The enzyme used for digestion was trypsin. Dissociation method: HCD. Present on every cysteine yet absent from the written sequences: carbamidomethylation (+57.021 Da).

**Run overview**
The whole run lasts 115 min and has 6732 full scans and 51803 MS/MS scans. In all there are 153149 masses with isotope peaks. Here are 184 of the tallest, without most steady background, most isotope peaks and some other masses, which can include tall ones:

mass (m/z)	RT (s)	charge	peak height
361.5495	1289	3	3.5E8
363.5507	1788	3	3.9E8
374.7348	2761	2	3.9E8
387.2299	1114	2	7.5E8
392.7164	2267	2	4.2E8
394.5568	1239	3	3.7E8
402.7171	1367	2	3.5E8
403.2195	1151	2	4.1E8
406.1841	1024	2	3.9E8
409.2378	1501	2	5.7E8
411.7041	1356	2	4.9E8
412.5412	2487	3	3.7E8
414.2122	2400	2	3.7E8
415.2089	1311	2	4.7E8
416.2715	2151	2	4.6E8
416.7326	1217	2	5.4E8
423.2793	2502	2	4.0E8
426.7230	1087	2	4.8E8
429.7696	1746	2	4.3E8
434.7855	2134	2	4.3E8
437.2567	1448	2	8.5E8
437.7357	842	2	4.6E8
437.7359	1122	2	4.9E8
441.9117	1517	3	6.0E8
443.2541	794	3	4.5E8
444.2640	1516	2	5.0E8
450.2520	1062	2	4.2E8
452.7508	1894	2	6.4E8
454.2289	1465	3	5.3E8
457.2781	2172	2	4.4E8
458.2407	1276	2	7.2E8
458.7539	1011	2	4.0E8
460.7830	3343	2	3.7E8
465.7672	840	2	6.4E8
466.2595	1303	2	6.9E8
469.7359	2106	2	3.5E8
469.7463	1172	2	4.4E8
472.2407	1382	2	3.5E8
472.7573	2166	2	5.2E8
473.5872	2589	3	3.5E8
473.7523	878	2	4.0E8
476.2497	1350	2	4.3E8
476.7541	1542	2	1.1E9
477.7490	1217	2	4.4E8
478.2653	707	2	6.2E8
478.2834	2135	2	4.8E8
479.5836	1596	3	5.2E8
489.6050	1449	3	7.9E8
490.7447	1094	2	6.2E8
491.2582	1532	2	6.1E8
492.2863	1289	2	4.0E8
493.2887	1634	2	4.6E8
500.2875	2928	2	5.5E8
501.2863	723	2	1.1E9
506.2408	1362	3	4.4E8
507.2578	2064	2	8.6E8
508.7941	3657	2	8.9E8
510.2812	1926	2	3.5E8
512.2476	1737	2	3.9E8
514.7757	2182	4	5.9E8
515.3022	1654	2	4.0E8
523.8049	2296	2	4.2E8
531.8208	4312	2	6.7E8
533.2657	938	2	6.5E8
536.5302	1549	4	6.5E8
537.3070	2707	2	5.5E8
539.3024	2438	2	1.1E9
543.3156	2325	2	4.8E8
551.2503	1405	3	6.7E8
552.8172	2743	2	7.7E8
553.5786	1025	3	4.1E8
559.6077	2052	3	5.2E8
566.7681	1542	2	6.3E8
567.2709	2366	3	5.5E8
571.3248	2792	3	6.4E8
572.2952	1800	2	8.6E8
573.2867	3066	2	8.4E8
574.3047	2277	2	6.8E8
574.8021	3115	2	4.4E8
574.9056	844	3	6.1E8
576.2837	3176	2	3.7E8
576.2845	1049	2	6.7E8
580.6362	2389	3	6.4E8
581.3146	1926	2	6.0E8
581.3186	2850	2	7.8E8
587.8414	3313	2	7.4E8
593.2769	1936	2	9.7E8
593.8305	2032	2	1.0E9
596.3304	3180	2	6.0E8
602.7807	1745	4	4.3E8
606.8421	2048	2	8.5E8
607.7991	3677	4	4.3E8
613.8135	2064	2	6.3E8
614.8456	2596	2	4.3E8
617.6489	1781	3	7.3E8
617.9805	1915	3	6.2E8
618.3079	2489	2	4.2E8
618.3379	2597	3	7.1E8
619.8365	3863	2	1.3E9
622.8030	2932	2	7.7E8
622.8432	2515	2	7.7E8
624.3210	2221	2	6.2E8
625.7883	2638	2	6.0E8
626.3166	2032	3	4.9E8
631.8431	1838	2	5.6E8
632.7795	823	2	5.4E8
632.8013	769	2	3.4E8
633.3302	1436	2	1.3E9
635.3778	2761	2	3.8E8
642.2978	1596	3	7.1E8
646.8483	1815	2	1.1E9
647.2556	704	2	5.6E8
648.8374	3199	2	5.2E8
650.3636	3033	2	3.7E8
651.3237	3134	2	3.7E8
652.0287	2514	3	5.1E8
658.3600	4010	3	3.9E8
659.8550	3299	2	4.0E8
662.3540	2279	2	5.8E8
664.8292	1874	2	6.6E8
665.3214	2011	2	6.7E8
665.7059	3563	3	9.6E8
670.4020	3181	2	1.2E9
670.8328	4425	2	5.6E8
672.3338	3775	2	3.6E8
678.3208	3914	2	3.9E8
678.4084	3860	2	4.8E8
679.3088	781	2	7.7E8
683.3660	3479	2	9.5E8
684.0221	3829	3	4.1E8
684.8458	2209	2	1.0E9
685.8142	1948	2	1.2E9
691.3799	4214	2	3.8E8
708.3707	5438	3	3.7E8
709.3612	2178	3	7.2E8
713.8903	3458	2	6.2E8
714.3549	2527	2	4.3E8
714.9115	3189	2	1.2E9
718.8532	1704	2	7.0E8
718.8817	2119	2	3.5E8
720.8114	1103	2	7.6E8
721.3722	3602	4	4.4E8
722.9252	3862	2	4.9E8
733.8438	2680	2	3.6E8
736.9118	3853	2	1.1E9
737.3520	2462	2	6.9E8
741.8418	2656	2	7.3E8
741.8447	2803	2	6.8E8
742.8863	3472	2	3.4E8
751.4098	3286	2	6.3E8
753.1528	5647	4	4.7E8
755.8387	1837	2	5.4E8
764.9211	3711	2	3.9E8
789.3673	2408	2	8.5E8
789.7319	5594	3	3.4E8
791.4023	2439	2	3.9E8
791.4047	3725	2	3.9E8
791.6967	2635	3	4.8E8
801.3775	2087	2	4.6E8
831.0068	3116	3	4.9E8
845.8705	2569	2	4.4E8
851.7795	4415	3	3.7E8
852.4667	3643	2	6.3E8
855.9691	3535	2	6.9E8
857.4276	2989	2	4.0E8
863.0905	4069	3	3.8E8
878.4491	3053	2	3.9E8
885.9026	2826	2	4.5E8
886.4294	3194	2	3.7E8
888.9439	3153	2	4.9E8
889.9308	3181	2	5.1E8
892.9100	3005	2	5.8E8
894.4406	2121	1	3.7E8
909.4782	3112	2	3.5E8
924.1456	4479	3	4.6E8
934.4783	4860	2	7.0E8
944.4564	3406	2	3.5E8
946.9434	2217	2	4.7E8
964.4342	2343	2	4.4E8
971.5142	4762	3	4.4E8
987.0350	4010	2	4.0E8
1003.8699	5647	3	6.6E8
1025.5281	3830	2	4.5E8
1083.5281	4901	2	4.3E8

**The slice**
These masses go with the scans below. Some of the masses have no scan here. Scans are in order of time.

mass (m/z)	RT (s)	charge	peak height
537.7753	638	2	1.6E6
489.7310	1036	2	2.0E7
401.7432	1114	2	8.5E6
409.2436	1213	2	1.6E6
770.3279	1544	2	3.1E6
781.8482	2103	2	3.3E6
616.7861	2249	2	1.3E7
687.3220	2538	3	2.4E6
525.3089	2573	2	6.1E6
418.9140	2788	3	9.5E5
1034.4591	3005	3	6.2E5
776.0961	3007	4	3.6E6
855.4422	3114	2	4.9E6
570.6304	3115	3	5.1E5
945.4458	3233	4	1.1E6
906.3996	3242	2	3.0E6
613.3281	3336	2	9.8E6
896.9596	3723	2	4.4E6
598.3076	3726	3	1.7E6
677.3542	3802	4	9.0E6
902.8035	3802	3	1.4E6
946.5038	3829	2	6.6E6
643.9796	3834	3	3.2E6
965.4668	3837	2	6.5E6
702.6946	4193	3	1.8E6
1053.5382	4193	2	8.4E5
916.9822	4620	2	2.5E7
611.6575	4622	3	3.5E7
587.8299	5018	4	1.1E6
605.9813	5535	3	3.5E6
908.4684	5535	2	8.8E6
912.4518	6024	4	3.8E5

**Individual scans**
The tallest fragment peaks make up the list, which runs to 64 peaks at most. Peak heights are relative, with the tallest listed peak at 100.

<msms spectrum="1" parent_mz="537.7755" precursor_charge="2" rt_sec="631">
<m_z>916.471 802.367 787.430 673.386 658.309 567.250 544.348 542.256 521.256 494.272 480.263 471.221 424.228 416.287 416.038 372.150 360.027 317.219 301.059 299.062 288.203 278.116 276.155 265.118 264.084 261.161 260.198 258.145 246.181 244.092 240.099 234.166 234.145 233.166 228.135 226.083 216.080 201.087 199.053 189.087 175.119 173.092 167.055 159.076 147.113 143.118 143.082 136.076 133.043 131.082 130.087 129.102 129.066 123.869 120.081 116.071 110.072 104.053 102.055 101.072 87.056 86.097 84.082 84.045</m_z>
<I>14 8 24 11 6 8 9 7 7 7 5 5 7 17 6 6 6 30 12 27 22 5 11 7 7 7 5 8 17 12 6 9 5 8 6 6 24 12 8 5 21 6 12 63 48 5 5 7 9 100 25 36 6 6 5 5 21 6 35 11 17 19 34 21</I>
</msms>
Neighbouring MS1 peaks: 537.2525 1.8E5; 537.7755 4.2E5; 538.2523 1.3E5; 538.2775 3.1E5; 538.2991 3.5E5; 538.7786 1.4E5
Assignments: y1 +K = 147.113, y2 +V = 246.181, y3 +A = 317.219, y4 +V = 416.287, y5 +Q = 544.348, y6 +E = 673.386, y7 +N = 787.430, y8 +E = 916.471, b2 +SA = 159.076, y1-18 = 129.102, y1-17 = 130.087, a2 = 131.082, internal NEQ = 372.150, internal NEQV = 471.221, Imm-E-18 = 84.045, Imm-K-17 = 84.082, Imm-N = 87.056, Imm-Q = 101.072, Imm-E = 102.055
Suggested sequence: SAENEQVAVK (prob. 0.99)

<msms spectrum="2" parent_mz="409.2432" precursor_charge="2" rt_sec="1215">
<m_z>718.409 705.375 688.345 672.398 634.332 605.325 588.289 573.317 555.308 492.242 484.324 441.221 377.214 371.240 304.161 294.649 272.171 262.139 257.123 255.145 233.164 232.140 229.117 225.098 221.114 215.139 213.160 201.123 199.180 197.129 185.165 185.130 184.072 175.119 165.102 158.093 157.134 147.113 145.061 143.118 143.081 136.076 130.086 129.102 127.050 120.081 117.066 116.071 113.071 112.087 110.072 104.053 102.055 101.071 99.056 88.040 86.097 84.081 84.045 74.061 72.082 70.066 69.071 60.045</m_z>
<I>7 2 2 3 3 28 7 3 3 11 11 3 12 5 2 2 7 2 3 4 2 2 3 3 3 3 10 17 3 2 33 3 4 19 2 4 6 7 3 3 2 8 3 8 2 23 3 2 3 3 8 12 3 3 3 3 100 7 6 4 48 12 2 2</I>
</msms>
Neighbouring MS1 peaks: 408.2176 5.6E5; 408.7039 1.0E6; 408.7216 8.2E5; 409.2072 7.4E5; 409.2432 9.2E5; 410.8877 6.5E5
Assignments: y1 +R = 175.119, y3 +TT = 377.214, y4 +D = 492.242, y5 +L = 605.325, y6 +L = 718.409, b2 +VL = 213.160, y1-17 = 158.093, a2 = 185.165, internal LD-28 = 201.123, internal LD = 229.117, Imm-V = 72.082, Imm-T = 74.061, Imm-L/I = 86.097, Imm-D = 88.040, Imm-R-17 = 112.087
Suggested sequence: VLLDTTR (prob. 0.85)

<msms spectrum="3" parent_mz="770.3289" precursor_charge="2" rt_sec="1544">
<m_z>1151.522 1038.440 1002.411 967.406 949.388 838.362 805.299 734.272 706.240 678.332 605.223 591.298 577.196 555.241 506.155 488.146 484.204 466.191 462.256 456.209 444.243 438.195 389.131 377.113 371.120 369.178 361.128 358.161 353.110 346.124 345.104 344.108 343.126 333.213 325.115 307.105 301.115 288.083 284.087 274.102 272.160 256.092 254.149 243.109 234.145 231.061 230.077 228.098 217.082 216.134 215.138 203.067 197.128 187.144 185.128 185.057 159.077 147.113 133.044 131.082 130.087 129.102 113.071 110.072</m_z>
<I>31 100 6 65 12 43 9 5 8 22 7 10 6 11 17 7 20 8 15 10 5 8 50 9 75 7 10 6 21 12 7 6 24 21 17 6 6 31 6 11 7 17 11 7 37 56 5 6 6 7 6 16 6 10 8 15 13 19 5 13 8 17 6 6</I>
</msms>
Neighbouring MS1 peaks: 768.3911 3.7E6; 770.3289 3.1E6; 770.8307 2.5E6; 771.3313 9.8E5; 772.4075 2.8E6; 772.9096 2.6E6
Assignments: y1 +K = 147.113, y2 +S = 234.145, y3 +V = 333.213, y4 +E = 462.256, y5 +E = 591.298, y6 +S = 678.332, y7 +C = 838.362, y8 +E = 967.406, y8(2+) = 484.204, y9 +A = 1038.440, y10 +L = 1151.522, b2 +DD = 231.061, b3 +G = 288.083, b4 +T = 389.131, y1-18 = 129.102, y1-17 = 130.087, y2-18 = 216.134, y4-18 = 444.243, y8-18 = 949.388, b4-18 = 371.120, b6-18 = 555.241, a2 = 203.067, internal GT-28 = 131.082, internal GT = 159.077, internal LA = 185.128, internal TL-28 = 187.144, internal TL-18 = 197.128, internal TL = 215.138, internal SE = 217.082, internal GTL-18 = 254.149, internal DGT-18 = 256.092, internal GTL = 272.160, internal DGT = 274.102, internal SEE = 346.124, internal EEV = 358.161, internal ECS = 377.113, internal ECSE = 506.155, Imm-C(cam) = 133.044
Suggested sequence: DDGTLAECSEEVSK (prob. 0.99)

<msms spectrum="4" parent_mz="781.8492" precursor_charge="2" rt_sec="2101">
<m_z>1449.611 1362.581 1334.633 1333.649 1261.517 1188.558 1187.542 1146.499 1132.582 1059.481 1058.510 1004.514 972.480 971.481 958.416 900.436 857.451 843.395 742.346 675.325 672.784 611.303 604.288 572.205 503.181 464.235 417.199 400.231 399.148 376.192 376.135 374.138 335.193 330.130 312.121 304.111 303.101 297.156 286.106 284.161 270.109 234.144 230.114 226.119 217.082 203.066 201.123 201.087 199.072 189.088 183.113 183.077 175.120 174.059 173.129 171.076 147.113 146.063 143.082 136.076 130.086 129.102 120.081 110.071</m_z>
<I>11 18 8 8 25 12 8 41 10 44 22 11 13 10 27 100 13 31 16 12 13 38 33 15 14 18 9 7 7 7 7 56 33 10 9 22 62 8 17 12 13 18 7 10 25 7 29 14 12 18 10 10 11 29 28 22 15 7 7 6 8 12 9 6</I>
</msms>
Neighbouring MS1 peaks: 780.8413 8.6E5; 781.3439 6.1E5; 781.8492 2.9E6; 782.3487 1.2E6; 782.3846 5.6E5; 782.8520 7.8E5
Assignments: y1 +K = 147.113, y2 +S = 234.144, y3 +T = 335.193, y4 +E = 464.235, y5 +F = 611.303, y6 +M = 742.346, y7 +T = 843.395, y8 +D = 958.416, y9 +T = 1059.481, y10 +S = 1146.499, y11 +D = 1261.517, y12 +T = 1362.581, y13 +S = 1449.611, b2 +LS = 201.123, b4 +TD = 417.199, y1-18 = 129.102, y1-17 = 130.086, y12-18(2+) = 672.784, b2-18 = 183.113, b3-18 = 284.161, a2 = 173.129, Imm-F = 120.081
Suggested sequence: LSTDSTDTMFETSK (prob. 0.99)

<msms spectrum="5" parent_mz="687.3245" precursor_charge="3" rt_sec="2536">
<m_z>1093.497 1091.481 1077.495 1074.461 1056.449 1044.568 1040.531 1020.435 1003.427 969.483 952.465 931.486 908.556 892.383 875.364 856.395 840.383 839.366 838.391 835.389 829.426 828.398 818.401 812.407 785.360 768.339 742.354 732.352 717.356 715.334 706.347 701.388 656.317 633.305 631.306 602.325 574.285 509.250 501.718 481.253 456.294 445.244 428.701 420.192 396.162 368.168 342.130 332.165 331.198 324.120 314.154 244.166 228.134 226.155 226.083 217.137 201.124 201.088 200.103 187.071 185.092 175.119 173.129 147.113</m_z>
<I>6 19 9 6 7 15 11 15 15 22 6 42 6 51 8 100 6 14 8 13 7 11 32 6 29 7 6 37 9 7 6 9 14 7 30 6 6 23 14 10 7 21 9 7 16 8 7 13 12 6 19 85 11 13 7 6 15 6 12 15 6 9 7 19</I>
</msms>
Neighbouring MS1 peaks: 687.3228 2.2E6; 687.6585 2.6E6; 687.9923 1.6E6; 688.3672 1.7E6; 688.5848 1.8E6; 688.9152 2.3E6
Assignments: y1 +K = 147.113, y2 +P = 244.166, y3 +S = 331.198, y4 +N = 445.244, y5 +E = 574.285, y6 +G = 631.306, y7 +T = 732.352, y8 +C = 892.383, y9 +Q = 1020.435, y10 +A = 1091.481, b4 = 396.162, b5 +L = 509.250, b6 +F = 656.317, b7 +E = 785.360, b8 +A = 856.395, b8(2+) = 428.701, b9 +I = 969.483, b13(2+) = 715.334, y2-18 = 226.155, y8-17 = 875.364, y9-17 = 1003.427, y9-18(2+) = 501.718, y10-17 = 1074.461, b7-17 = 768.339, b8-18 = 838.391, b8-17 = 839.366, b8-17(2+) = 420.192, b9-17 = 952.465, a4 = 368.168, a5 = 481.253, a8 = 828.398, internal SP = 185.092, internal GE = 187.071, internal AQ = 200.103, internal EA = 201.088
Suggested sequence: NSGHLFEAIAQCTGENSPK (prob. 0.99)

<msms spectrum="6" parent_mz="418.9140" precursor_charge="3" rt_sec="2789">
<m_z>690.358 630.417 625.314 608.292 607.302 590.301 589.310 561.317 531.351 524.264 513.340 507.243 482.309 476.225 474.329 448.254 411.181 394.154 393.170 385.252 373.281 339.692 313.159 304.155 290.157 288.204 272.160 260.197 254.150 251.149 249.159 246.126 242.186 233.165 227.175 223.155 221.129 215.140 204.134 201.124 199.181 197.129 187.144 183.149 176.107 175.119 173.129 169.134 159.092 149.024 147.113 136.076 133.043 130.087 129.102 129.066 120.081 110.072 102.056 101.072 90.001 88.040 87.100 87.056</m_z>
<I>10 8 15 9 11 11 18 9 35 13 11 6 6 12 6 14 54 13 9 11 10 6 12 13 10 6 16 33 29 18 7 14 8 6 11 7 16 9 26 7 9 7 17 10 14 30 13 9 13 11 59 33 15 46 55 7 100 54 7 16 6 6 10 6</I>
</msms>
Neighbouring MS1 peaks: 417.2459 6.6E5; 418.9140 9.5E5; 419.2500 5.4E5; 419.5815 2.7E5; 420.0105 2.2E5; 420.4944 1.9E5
Assignments: y1 +K = 147.113, y2 +L = 260.197, y3 +L = 373.281, y3(2+) = 187.144, y4 +T = 474.329, y5 +G = 531.351, y6 +V = 630.417, b3 +CLH = 411.181, b4 +L = 524.264, b5 +T = 625.314, b5(2+) = 313.159, y1-18 = 129.102, y1-17 = 130.087, y2-18 = 242.186, y5-18 = 513.340, b3-18 = 393.170, b5-18 = 607.302, b5-18(2+) = 304.155, a1 = 133.043, a2 = 246.126, internal TV-28 = 173.129, internal LT-18 = 197.129, internal LL-28 = 199.181, internal TV = 201.124, internal LT = 215.140, internal LH-28 = 223.155, internal LL = 227.175, internal LH = 251.149, internal GTL-18 = 254.150, internal GTL = 272.160, Imm-H = 110.072
Suggested sequence: CLHLTVGTLLK (prob. 0.99)

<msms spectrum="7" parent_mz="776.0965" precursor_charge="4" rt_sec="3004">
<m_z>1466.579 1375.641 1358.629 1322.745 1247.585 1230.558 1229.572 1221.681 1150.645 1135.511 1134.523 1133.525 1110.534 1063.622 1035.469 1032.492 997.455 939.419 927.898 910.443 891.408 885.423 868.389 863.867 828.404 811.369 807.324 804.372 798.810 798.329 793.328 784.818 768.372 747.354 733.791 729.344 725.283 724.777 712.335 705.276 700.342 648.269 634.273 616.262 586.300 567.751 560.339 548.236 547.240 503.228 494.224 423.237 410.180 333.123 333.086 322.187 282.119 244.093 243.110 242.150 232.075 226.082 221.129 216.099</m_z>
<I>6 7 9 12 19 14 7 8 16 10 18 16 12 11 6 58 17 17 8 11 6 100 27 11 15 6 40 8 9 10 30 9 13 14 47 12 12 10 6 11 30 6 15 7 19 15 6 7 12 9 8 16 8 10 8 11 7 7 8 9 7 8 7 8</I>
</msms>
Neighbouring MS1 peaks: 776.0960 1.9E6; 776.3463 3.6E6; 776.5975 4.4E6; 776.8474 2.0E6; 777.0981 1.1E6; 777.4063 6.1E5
Assignments: y2 +FR = 322.187, y3 +T = 423.237, y4 +Y = 586.300, y5 +N = 700.342, y6 +Q = 828.404, y7 +G = 885.423, y8 +F = 1032.492, y10 +NT = 1247.585, y11 +Q = 1375.641, b3 +SGH = 282.119, b4 +Q = 410.180, b5 +H = 547.240, b6 +S = 634.273, b7 +I = 747.354, b8 +G = 804.372, b9 +S = 891.408, b10(2+) +N = 503.228, b11(2+) +E = 567.751, b13(2+) +CD = 705.276, b14 +G = 1466.579, b14(2+) = 733.791, b15(2+) +F = 807.324, b16(2+) +I = 863.867, b17(2+) +Q = 927.898, y6-17 = 811.369, y7-17 = 868.389, y10-18 = 1229.572, y10-17 = 1230.558, y11-17 = 1358.629, b6-18 = 616.262, b7-18 = 729.344, b10-18(2+) = 494.224, b14-18(2+) = 724.777, b14-17(2+) = 725.283, b15-18(2+) = 798.329, b15-17(2+) = 798.810, internal NT = 216.099, internal NE-18 = 226.082, internal IQ = 242.150, internal QN = 243.110, internal NE = 244.093, internal CDG = 333.086
Suggested sequence: SGHQHSIGSNECDGFIQNTFGQNYTFR (prob. 0.99)

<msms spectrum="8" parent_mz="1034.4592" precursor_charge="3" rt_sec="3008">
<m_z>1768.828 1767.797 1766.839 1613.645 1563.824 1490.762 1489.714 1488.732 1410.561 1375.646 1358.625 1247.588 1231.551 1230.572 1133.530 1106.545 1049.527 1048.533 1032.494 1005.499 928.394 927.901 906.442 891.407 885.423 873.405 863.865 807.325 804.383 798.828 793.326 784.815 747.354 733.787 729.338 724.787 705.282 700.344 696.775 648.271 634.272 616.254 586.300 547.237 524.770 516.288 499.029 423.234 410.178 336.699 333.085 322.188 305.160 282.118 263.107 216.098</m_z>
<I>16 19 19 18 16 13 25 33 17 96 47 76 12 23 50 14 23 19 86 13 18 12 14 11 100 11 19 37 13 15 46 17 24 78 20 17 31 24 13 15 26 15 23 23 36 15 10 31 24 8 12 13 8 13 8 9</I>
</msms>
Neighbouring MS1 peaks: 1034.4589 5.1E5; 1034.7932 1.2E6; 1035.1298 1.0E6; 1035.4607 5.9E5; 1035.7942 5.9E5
Same neutral mass as scan 7, at another charge and at about the same time. Recurring here: scan 7's y2, y3, y4, y5, y7, y8, y10 and y11.
Assignments: y2 +FR = 322.188, y3 +T = 423.234, y4 +Y = 586.300, y5 +N = 700.344, y7 +GQ = 885.423, y8 +F = 1032.494, y9 +T = 1133.530, y10 +N = 1247.588, y11 +Q = 1375.646, y12 +I = 1488.732, b3 +SGH = 282.118, b4 +Q = 410.178, b5 +H = 547.237, b6 +S = 634.272, b7 +I = 747.354, b8 +G = 804.383, b9 +S = 891.407, b13(2+) = 705.282, b14(2+) +G = 733.787, b15 +F = 1613.645, b15(2+) = 807.325, b16(2+) +I = 863.865, b17(2+) +Q = 927.901, y2-17 = 305.160, y10-17 = 1230.572, y11-17 = 1358.625, b6-18 = 616.254, b7-18 = 729.338, b9-18 = 873.405, b13-17(2+) = 696.775, b14-18(2+) = 724.787, internal NT = 216.098, internal CDG = 333.085
Suggested sequence: SGHQHSIGSNECDGFIQNTFGQNYTFR (prob. 0.99)

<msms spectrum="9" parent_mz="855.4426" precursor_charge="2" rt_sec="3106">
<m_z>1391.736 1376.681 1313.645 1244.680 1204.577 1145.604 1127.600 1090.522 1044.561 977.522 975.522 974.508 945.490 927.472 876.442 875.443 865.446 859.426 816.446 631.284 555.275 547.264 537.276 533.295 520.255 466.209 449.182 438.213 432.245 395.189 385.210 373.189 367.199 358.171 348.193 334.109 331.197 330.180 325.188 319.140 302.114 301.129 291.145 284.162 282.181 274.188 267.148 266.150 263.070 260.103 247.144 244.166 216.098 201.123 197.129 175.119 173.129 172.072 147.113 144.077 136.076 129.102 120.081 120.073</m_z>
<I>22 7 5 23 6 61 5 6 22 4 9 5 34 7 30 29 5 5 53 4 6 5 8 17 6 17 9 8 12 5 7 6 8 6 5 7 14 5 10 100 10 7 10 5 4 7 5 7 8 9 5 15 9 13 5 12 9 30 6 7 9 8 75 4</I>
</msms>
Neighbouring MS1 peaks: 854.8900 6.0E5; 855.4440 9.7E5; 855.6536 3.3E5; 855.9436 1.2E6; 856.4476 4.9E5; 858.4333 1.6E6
Assignments: y1 +K = 147.113, y2 +P = 244.166, y3 +S = 331.197, y4 +T = 432.245, y5 +T = 533.295, y8 +PSV = 816.446, y9 +E = 945.490, y10 +V = 1044.561, y11 +T = 1145.604, y12 +V = 1244.680, y13 +F = 1391.736, b2 +NG = 172.072, b3 +F = 319.140, b4 +F = 466.209, y1-18 = 129.102, y9-18 = 927.472, y11-18 = 1127.600, b3-18 = 301.129, b3-17 = 302.114, b4-17 = 449.182, b5-18 = 547.264, a2 = 144.077, a3 = 291.145, a4 = 438.213, internal VT-28 = 173.129, internal VT = 201.123, internal FV = 247.144, internal PSV-18 = 266.150, internal PSV = 284.162, internal FVT-18 = 330.180, internal FVT = 348.193, internal PSVT = 385.210, Imm-F = 120.081
Suggested sequence: NGFFVTVEPSVTTSPK (prob. 0.99)

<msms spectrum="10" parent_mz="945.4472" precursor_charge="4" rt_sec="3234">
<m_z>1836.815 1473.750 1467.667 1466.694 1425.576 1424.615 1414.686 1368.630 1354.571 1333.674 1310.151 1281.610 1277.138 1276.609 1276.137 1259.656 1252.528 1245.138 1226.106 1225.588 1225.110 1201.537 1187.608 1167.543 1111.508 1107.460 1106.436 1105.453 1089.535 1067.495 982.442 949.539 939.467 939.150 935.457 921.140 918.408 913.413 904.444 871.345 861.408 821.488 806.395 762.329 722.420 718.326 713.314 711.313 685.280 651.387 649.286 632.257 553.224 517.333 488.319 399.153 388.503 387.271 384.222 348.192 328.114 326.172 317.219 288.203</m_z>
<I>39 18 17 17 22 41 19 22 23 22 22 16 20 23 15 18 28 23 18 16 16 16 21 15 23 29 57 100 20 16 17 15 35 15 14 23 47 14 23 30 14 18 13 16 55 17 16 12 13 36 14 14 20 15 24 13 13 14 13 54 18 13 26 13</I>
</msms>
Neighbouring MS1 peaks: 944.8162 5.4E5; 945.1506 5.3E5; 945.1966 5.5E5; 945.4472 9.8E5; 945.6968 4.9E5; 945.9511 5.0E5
Assignments: y6 = 711.313, y7 +C = 871.345, y9 +PH = 1105.453, y9(2+) = 553.224, y10 +F = 1252.528, y12 +AT = 1424.615, y13(2+) +V = 762.329, y17(2+) = 918.408, y18(2+) +Q = 982.442, b3 +TFV = 348.192, b34(3+) = 1201.537
Suggested sequence: TFVVNTNAPLHSNGFDVQPSAGVATFPHCSNYGDR isolated at M+2 (prob. 0.70) / TFVVNTNAPLHSN[+0.9840]GFDVQPSAGVATFPHCSNYGDR isolated at M+1 (prob. 0.15)
A deamidated peptide is hard to tell from a heavier isotope of the unmodified one.

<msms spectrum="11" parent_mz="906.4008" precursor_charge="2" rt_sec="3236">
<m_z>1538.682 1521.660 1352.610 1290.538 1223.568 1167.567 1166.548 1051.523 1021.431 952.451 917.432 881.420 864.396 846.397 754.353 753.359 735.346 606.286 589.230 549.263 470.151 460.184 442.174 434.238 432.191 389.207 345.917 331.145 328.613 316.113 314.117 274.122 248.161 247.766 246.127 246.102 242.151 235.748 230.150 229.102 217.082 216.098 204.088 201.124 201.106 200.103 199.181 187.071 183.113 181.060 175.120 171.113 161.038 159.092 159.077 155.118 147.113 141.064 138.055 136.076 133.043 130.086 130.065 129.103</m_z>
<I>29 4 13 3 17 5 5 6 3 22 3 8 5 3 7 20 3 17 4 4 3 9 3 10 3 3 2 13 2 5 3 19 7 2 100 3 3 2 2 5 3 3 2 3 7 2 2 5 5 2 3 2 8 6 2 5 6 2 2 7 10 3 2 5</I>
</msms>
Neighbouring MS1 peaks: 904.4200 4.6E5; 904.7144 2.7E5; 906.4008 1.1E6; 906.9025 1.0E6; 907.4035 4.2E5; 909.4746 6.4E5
Assignments: y1 +K = 147.113, y2 +T = 248.161, y3 +W = 434.238, y4 +D = 549.263, y5 +G = 606.286, y6 +F = 753.359, y7 +Q = 881.420, y8 +A = 952.451, y9 +V = 1051.523, y10 +D = 1166.548, y11 +G = 1223.568, y12 +E = 1352.610, y14 +GE = 1538.682, b2 +CI = 274.122, b3 +G = 331.145, b4 +E = 460.184, b5 +E = 589.230, y1-18 = 129.103, y1-17 = 130.086, y2-18 = 230.150, y6-18 = 735.346, y7-17 = 864.396, y14-17 = 1521.660, b4-18 = 442.174, a1 = 133.043, a2 = 246.127, a4 = 432.191, internal GE-28 = 159.077, internal IG = 171.113, internal GE = 187.071, internal AQ = 200.103, internal GEE = 316.113, Imm-W = 159.092
Suggested sequence: CIGEEGDVAQFGDWTK (prob. 0.99)

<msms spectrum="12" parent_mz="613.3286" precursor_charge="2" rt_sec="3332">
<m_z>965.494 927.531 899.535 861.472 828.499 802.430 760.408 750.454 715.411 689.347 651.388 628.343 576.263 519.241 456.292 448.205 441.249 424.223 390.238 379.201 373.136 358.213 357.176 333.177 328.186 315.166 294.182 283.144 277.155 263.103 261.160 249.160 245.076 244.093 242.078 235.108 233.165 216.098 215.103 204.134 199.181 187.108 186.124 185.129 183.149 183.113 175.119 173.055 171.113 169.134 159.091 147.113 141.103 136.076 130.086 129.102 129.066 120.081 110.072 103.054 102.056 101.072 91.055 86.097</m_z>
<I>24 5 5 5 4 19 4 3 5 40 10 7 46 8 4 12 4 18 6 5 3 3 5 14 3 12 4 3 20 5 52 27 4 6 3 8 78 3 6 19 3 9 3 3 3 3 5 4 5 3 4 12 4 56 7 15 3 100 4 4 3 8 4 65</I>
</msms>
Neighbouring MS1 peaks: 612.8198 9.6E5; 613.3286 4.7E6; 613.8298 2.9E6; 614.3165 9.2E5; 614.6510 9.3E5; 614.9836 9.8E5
Assignments: y1 +K = 147.113, y2 +G = 204.134, y3 +E = 333.177, y4 +D = 448.205, y5 +A = 519.241, y6 +G = 576.263, y7 +L = 689.347, y8 +L = 802.430, y9 +Y = 965.494, b2 +FL = 261.160, b3 +Y = 424.223, y1-18 = 129.102, y1-17 = 130.086, y2-18 = 186.124, y2-17 = 187.108, y3-18 = 315.166, a2 = 233.165, internal GA-28 = 101.072, internal GA = 129.066, internal LG = 171.113, internal GAD = 244.093, internal DE = 245.076, internal LY-28 = 249.160, internal LY = 277.155, internal LGAD = 357.176, internal GADE = 373.136, internal LYL = 390.238, Imm-L/I = 86.097, Imm-E = 102.056, Imm-F = 120.081, Imm-Y = 136.076
Suggested sequence: FLYLLGADEGK (prob. 0.99)

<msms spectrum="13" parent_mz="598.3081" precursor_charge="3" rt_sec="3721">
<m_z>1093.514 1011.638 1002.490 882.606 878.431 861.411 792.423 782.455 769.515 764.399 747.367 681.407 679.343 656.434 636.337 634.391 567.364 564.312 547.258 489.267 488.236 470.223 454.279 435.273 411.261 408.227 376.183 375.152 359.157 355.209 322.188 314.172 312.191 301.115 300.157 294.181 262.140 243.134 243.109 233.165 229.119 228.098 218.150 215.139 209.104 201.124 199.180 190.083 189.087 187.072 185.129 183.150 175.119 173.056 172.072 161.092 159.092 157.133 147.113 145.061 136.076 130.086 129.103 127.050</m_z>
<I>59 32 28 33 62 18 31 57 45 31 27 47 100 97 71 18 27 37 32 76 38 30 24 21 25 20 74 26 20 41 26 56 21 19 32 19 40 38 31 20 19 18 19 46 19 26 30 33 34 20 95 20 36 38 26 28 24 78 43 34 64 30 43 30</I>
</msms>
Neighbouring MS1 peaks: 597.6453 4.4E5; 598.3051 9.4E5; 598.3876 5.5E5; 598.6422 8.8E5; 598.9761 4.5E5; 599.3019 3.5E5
Assignments: y1 +K = 147.113, y2 +D = 262.140, y3 +N = 376.183, y4 +L = 489.267, y5 +F = 636.337, y6 +Q = 764.399, y7 +N = 878.431, b2 +TS = 189.087, b4 +GE = 375.152, b5 +L = 488.236, y1-18 = 129.103, y1-17 = 130.086, y3-17 = 359.157, y6-17 = 747.367, y7-17 = 861.411, b3-18 = 228.098, b5-18 = 470.223, a2 = 161.092, internal GEL = 300.157
Suggested sequence: TSGELIGSGLNQFLNDK (prob. 0.99)
Probably co-isolated: ALEILPTLVVK/2 at m/z 598.39, with b2 = 185.129, b3 = 314.172, y6 = 656.434, y7 = 769.515, y8 = 882.606

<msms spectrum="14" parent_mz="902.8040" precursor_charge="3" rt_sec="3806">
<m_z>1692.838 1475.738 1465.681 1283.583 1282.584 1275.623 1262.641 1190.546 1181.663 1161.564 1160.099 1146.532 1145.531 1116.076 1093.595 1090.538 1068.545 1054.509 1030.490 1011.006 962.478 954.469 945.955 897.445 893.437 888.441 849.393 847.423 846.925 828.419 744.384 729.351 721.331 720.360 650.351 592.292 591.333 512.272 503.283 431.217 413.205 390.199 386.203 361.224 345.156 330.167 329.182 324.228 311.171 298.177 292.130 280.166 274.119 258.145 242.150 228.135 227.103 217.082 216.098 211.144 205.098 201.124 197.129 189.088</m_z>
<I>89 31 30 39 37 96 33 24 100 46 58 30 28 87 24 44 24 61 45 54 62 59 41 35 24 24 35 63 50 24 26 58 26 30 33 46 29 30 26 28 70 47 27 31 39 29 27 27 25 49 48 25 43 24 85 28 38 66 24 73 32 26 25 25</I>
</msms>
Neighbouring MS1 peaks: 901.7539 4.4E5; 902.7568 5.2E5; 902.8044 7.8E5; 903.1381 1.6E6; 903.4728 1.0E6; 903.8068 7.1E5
Assignments: y3 +NEK = 390.199, y4 +L = 503.283, y5 +F = 650.351, y7 +NE = 893.437, y8 +H = 1030.490, y9 +D = 1145.531, y10 +H = 1282.584, y14 = 1692.838, y14(2+) = 846.925, y15(2+) +T = 897.445, y16(2+) +N = 954.469, y17(2+) +I = 1011.006, y19(2+) +PI = 1116.076, b3 +AIG = 242.150, y2-18 = 258.145, y15-18(2+) = 888.441, y16-17(2+) = 945.955, b11-18 = 1093.595, internal GFS-18 = 274.119, internal SPI-18 = 280.166, internal GFS = 292.130, internal SPI = 298.177, internal INT-18 = 311.171, internal PII = 324.228, internal INT = 329.182, y14(2+)+i = 847.423, y9+i = 1146.532, y10+i = 1283.583
Suggested sequence: AIGFSPIINTPSLLHDHNEFLNEK (prob. 0.95)

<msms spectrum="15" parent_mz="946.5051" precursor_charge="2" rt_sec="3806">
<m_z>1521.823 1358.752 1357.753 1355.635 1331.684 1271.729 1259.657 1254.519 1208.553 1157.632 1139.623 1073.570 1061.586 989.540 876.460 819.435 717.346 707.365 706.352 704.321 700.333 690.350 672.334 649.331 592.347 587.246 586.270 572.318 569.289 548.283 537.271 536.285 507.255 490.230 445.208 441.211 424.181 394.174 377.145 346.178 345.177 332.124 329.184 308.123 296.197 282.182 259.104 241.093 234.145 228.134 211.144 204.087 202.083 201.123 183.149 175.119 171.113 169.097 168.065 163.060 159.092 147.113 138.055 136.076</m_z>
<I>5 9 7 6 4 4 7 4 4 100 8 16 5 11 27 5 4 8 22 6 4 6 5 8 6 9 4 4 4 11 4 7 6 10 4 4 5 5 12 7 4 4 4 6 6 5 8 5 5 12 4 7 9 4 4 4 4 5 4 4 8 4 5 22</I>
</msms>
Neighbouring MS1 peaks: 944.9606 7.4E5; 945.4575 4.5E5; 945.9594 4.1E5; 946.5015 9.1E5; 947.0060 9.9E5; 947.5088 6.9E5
Assignments: y1 +K = 147.113, y2 +S = 234.145, y4 +WQ = 548.283, y5 +T = 649.331, y6 +G = 706.352, y7 +L = 819.435, y8 +G = 876.460, y9 +I = 989.540, y11 +PA = 1157.632, y13 +SI = 1357.753, b2 +LN = 228.134, b11 = 1073.570, y3-17 = 345.177, y11-18 = 1139.623, internal PA = 169.097, internal IG = 171.113, internal IP-28 = 183.149, internal SI = 201.123, internal NS = 202.083, internal IP = 211.144, internal NSG-18 = 241.093, internal NSG = 259.104, internal IPA = 282.182, internal SGY = 308.123, internal GLGT = 329.184, Imm-Y = 136.076, Imm-W = 159.092, y13+i = 1358.752
Suggested sequence: LNSGYSIPAIGLGTWQSK (prob. 0.99)

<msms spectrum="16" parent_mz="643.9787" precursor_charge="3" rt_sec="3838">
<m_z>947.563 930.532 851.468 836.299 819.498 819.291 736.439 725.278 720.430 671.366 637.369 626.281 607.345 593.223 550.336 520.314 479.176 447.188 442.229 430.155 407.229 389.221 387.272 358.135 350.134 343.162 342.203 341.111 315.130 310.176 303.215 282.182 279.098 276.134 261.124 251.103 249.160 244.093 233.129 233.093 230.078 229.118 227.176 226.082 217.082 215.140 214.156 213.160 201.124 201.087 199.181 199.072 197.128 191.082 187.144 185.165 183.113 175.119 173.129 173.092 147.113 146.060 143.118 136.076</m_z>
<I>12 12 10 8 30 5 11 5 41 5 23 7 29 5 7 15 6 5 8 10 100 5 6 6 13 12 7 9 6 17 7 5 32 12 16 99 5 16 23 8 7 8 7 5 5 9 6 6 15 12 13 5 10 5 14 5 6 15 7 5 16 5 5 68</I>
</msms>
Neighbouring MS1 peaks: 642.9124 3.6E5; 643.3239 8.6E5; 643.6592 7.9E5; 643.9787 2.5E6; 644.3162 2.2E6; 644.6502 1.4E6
Assignments: y1 +K = 147.113, y2 +Y = 310.176, y3 +P = 407.229, y4 +L = 520.314, y5 +S = 607.345, y6 +L = 720.430, y7 +V = 819.498, y8 +Q = 947.563, b2 +DY = 279.098, b3 +A = 350.134, b4 +E = 479.176, b5 +N = 593.223, b7 +DQ = 836.299, y3-18 = 389.221, y8-17 = 930.532, a2 = 251.103, internal AE-28 = 173.092, internal LS-28 = 173.129, internal LS-18 = 183.113, internal VL-28 = 185.165, internal AE = 201.087, internal LS = 201.124, internal VL = 213.160, internal EN-18 = 226.082, internal ND = 230.078, internal PY-28 = 233.129, internal EN = 244.093, internal PY = 261.124, internal QF = 276.134, internal AEN = 315.130, internal NDQ = 358.135, internal AEND = 430.155, Imm-Y = 136.076
Suggested sequence: DYAENDQFQVLSLPYK (prob. 0.99)

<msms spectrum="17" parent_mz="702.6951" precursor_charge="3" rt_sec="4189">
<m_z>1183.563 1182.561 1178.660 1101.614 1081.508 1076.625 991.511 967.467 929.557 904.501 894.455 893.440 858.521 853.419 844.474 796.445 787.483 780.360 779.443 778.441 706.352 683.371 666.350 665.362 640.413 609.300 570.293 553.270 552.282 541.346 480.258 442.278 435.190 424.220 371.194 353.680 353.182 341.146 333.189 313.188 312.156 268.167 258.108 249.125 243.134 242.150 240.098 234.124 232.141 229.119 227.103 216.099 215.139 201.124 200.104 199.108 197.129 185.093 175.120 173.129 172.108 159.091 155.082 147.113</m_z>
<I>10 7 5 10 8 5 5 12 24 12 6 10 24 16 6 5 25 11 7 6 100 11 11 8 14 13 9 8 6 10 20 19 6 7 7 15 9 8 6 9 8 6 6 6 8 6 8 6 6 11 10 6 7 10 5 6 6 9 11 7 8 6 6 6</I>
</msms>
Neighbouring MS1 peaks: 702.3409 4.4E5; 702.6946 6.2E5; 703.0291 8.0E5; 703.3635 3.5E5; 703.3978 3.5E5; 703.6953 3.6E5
Assignments: y1 +R = 175.120, y2 +G = 232.141, y3 +T = 333.189, y4 +F = 480.258, y5 +E = 609.300, y6 +P = 706.352, y6(2+) = 353.680, y7 +F = 853.419, y8 +N = 967.467, y9 +N = 1081.508, y10 +T = 1182.561, b2 +QA = 200.104, b3 +L = 313.188, b5 +EQ = 570.293, b6 +L = 683.371, b4-18 = 424.220, b5-18 = 552.282, b5-17 = 553.270, b6-18 = 665.362, b6-17 = 666.350, b7-18 = 778.441, a2 = 172.108, internal PE-28 = 199.108, internal LE-28 = 215.139, internal TN = 216.099, internal PE = 227.103, internal EQ-18 = 240.098, internal QL = 242.150, internal LE = 243.134, internal FT = 249.125, internal EQ = 258.108, internal LEQ-18 = 353.182, internal LEQ = 371.194, internal EFTG = 435.190
Suggested sequence: QALEQLLQTNNFPEFTGR (prob. 0.99)

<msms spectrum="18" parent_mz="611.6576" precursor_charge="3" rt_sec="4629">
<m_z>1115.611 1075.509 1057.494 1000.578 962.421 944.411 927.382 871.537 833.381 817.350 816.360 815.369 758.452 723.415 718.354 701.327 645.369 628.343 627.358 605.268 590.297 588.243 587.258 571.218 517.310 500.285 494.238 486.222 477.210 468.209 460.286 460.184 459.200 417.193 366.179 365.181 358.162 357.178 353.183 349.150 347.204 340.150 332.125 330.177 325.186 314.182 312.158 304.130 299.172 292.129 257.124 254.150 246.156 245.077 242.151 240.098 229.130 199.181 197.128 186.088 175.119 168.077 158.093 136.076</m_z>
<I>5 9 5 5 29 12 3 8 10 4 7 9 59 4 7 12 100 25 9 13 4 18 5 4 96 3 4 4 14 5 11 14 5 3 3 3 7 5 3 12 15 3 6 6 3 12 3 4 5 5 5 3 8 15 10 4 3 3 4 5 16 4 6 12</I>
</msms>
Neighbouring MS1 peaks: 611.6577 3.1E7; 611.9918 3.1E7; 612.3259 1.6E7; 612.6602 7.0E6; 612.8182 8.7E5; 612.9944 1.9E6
Assignments: y1 +R = 175.119, y2 +A = 246.156, y3 +T = 347.204, y4 +L = 460.286, y5 +G = 517.310, y6 +Q = 645.369, y7 +I = 758.452, y8 +I = 871.537, y9 +E = 1000.578, y10 +D = 1115.611, b2 +QG = 186.088, b3 +Y = 349.150, b4 +Q = 477.210, b5 +Q = 605.268, b6 +L = 718.354, b7 +D = 833.381, b8 +E = 962.421, b9 +I = 1075.509, y2-17 = 229.130, y3-17 = 330.177, y5-17 = 500.285, y6-18 = 627.358, y6-17 = 628.343, y6-18(2+) = 314.182, b2-18 = 168.077, b3-17 = 332.125, b4-18 = 459.200, b4-17 = 460.184, b5-18 = 587.258, b5-17 = 588.243, b6-17 = 701.327, b7-18 = 815.369, b7-17 = 816.360, b8-18 = 944.411, b9-18 = 1057.494, a2 = 158.093, internal QL = 242.151, internal DE = 245.077, internal QQ = 257.124, internal YQ = 292.129, internal IQG = 299.172, internal LDE-18 = 340.150, internal QLD = 357.178, internal LDE = 358.162, internal QLDE = 486.222, Imm-Y = 136.076
Suggested sequence: QGYQQLDEIIQGLTAR (prob. 0.99)

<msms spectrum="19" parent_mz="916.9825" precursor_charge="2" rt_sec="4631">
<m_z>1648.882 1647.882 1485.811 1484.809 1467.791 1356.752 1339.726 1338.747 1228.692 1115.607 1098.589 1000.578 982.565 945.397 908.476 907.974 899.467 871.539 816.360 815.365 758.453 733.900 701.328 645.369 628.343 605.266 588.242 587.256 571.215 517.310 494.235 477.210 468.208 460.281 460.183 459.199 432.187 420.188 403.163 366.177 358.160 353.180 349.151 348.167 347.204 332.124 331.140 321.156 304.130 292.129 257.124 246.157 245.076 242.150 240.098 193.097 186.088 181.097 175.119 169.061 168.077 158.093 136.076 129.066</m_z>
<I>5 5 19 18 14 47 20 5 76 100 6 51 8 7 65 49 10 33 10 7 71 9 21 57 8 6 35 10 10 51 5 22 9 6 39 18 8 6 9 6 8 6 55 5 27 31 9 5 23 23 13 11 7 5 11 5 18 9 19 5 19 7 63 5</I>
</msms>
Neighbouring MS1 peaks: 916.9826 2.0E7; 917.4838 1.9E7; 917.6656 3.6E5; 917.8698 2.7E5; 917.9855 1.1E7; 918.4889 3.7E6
Same neutral mass as scan 18, at another charge and at about the same time. Recurring here: scan 18's y2, y3, y5, y6, y7, y8, y9 and y10.
Assignments: y1 +R = 175.119, y2 +A = 246.157, y3 +T = 347.204, y5 +GL = 517.310, y6 +Q = 645.369, y7 +I = 758.453, y8 +I = 871.539, y9 +E = 1000.578, y10 +D = 1115.607, y11 +L = 1228.692, y12 +Q = 1356.752, y13 +Q = 1484.809, y14 +Y = 1647.882, b2 +QG = 186.088, b3 +Y = 349.151, b4 +Q = 477.210, b5 +Q = 605.266, y6-17 = 628.343, y9-18 = 982.565, y10-17 = 1098.589, y12-18 = 1338.747, y12-17 = 1339.726, y13-17 = 1467.791, y13-18(2+) = 733.900, b2-18 = 168.077, b2-17 = 169.061, b3-18 = 331.140, b3-17 = 332.124, b4-18 = 459.199, b4-17 = 460.183, b5-18 = 587.256, b5-17 = 588.242, b6-17 = 701.328, b7-18 = 815.365, b7-17 = 816.360, b8-17 = 945.397, a2 = 158.093, a3 = 321.156, precursor-18(2+) = 907.974, internal QL = 242.150, internal DE = 245.076, internal QQ = 257.124, internal YQ = 292.129, internal LDE = 358.160, internal YQQ = 420.188, Imm-Y = 136.076, precursor-18(2+)+i = 908.476, y13+i = 1485.811, y14+i = 1648.882
Suggested sequence: QGYQQLDEIIQGLTAR (prob. 0.99)

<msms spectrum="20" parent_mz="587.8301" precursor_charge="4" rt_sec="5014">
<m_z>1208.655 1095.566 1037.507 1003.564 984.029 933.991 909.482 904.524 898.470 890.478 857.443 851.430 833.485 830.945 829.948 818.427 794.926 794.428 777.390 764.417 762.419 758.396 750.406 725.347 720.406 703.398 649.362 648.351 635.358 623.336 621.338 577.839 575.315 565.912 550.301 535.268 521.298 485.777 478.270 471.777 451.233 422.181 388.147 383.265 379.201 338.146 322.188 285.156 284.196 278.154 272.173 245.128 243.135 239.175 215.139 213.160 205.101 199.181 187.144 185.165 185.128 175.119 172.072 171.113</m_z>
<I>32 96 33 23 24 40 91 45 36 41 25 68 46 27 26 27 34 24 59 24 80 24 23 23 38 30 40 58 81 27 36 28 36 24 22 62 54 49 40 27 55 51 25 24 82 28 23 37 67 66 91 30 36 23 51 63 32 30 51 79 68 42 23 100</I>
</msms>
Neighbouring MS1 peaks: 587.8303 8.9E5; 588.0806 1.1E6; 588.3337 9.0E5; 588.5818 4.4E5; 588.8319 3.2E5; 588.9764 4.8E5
Assignments: y2 +MK = 278.154, y3 +T = 379.201, y4 +V = 478.270, y7 +GNL = 762.419, y8 +F = 909.482, y9 +W = 1095.566, y10 +L = 1208.655, y14(2+) = 829.948, y15(2+) +H = 898.470, y16(2+) +A = 933.991, b2 +VA = 171.113, b3 +L = 284.196, b4 +V = 383.265, b13(2+) = 720.406, internal GNL = 285.156, internal LAH = 322.188, internal AHE = 338.146, internal AHEL = 451.233
Suggested sequence: VALVVAHELAHLWFGNLVTMK (prob. 0.99)

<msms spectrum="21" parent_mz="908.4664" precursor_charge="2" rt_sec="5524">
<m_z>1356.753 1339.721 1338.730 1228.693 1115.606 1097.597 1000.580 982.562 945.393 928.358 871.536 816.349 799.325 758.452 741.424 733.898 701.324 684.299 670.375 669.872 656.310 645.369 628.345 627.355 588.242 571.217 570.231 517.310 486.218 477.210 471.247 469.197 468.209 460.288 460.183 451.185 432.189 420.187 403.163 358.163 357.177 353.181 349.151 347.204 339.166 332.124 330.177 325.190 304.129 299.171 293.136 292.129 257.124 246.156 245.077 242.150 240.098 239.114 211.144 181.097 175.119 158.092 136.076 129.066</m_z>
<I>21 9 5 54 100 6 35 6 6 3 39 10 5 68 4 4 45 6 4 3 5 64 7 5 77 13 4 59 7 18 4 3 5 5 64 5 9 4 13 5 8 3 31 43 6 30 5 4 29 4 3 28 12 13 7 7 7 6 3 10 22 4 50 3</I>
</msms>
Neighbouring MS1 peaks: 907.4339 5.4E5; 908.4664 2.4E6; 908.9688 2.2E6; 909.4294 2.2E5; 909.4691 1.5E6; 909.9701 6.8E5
Compared with scan 19, the neutral mass is about 17.03 Da lighter. Shared peaks include that scan's y5, y6, y7, y8, y9, y10, y11 and y12. Shifted by that mass: that scan's b3 to 332.124, b4 to 460.183, b5 to 588.242.
Assignments: y1 +R = 175.119, y2 +A = 246.156, y3 +T = 347.204, y4 +L = 460.288, y5 +G = 517.310, y6 +Q = 645.369, y7 +I = 758.452, y8 +I = 871.536, y9 +E = 1000.580, y10 +D = 1115.606, y11 +L = 1228.693, y12 +Q = 1356.753, b3 +[-17.0265]-QGY = 332.124, b4 +Q = 460.183, b5 +Q = 588.242, b6 +L = 701.324, b7 +D = 816.349, b8 +E = 945.393, y1-17 = 158.092, y3-17 = 330.177, y6-18 = 627.355, y6-17 = 628.345, y7-17 = 741.424, y9-18 = 982.562, y10-18 = 1097.597, y12-18 = 1338.730, y12-17 = 1339.721, y12-18(2+) = 669.872, y13-18(2+) = 733.898, b5-18 = 570.231, b5-17 = 571.217, b6-17 = 684.299, b7-17 = 799.325, a3 = 304.129, a4 = 432.189, internal QL = 242.150, internal DE = 245.077, internal QQ = 257.124, internal YQ = 292.129, internal IQG = 299.171, internal GYQ = 349.151, internal QLD = 357.177, internal LDE = 358.163, internal YQQ = 420.187, internal LDEI = 471.247, internal GYQQ = 477.210, internal QLDE = 486.218, Imm-Y = 136.076, y12-18(2+)+i = 670.375
Suggested sequence: [-17.0265]-QGYQQLDEIIQGLTAR (prob. 0.99)

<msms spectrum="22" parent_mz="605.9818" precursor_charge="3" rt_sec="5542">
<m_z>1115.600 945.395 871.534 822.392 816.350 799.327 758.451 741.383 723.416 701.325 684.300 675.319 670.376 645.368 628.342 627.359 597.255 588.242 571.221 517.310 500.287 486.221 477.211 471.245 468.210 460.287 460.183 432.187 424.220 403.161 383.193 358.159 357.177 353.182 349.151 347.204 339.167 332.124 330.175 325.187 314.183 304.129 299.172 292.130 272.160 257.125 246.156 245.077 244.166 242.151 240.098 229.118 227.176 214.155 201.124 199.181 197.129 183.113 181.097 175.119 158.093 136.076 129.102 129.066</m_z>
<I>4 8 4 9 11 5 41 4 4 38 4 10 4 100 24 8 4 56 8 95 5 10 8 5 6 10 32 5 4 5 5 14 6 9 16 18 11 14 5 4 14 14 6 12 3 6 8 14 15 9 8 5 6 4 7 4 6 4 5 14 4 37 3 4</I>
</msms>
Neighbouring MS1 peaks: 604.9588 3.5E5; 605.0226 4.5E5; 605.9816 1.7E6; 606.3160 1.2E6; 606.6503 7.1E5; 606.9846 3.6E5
Same neutral mass as scan 21, in a different charge state and at about the same time. Recurring here: that scan's y2, y3, y4, y5, y6, y7, y8 and y10.
Assignments: y1 +R = 175.119, y2 +A = 246.156, y3 +T = 347.204, y4 +L = 460.287, y5 +G = 517.310, y6 +Q = 645.368, y7 +I = 758.451, y8 +I = 871.534, y10 +DE = 1115.600, b3 +[-17.0265]-QGY = 332.124, b4 +Q = 460.183, b5 +Q = 588.242, b6 +L = 701.325, b7 +D = 816.350, b8 +E = 945.395, y1-17 = 158.093, y3-17 = 330.175, y5-17 = 500.287, y6-18 = 627.359, y6-17 = 628.342, y6-18(2+) = 314.183, b6-17 = 684.300, b7-17 = 799.327, a3 = 304.129, a4 = 432.187, internal II-28 = 199.181, internal LD-28 = 201.124, internal QL-28 = 214.155, internal II = 227.176, internal LD = 229.118, internal QL = 242.151, internal DE = 245.077, internal QQ = 257.125, internal GLT = 272.160, internal YQ = 292.130, internal IQG = 299.172, internal GYQ = 349.151, internal QLD = 357.177, internal LDE = 358.159, internal LDEI = 471.245, internal GYQQ = 477.211, internal QLDE = 486.221, Imm-Y = 136.076
Suggested sequence: [-17.0265]-QGYQQLDEIIQGLTAR (prob. 0.99)

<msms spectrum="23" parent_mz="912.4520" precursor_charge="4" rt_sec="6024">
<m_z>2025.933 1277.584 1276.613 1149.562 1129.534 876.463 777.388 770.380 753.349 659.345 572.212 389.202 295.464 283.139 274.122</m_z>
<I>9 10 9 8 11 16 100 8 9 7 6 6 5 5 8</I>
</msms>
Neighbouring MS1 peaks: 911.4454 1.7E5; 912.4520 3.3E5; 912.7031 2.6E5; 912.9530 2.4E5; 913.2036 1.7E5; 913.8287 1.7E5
Assignments: y8 = 777.388, y8(2+) = 389.202, y9 +V = 876.463, y11 +CI = 1149.562, b7 = 770.380, b10 +PDF = 1129.534, b11 +F = 1276.613, b7-17 = 753.349, internal IC = 274.122
Suggested sequence: AQSLNQQPDFFYAMQLLETTGICIVPGSGFGQK isolated at M+1 (prob. 0.60)

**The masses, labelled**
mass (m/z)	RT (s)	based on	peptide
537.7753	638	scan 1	SAENEQVAVK
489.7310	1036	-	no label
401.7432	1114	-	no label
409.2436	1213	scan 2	VLLDTTR
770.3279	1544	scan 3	DDGTLAECSEEVSK
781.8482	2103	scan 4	LSTDSTDTMFETSK
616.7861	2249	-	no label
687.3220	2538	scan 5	NSGHLFEAIAQCTGENSPK
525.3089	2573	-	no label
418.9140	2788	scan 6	CLHLTVGTLLK
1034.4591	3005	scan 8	SGHQHSIGSNECDGFIQNTFGQNYTFR
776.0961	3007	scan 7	SGHQHSIGSNECDGFIQNTFGQNYTFR
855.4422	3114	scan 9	NGFFVTVEPSVTTSPK
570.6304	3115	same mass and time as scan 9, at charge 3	NGFFVTVEPSVTTSPK
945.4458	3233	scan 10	TFVVNTNAPLHSNGFDVQPSAGVATFPHCSNYGDR isolated at M+2 (uncertain)
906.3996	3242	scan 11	CIGEEGDVAQFGDWTK
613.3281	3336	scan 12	FLYLLGADEGK
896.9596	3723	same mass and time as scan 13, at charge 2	TSGELIGSGLNQFLNDK
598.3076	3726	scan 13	TSGELIGSGLNQFLNDK
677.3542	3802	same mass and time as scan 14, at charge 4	AIGFSPIINTPSLLHDHNEFLNEK
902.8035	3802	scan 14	AIGFSPIINTPSLLHDHNEFLNEK
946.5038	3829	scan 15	LNSGYSIPAIGLGTWQSK
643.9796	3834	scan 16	DYAENDQFQVLSLPYK
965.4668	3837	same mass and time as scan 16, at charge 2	DYAENDQFQVLSLPYK
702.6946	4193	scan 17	QALEQLLQTNNFPEFTGR
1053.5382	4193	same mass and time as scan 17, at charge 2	QALEQLLQTNNFPEFTGR
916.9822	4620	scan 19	QGYQQLDEIIQGLTAR
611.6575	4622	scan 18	QGYQQLDEIIQGLTAR
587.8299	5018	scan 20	VALVVAHELAHLWFGNLVTMK
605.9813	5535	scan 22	[-17.0265]-QGYQQLDEIIQGLTAR
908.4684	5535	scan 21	[-17.0265]-QGYQQLDEIIQGLTAR
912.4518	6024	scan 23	AQSLNQQPDFFYAMQLLETTGICIVPGSGFGQK isolated at M+1 (uncertain)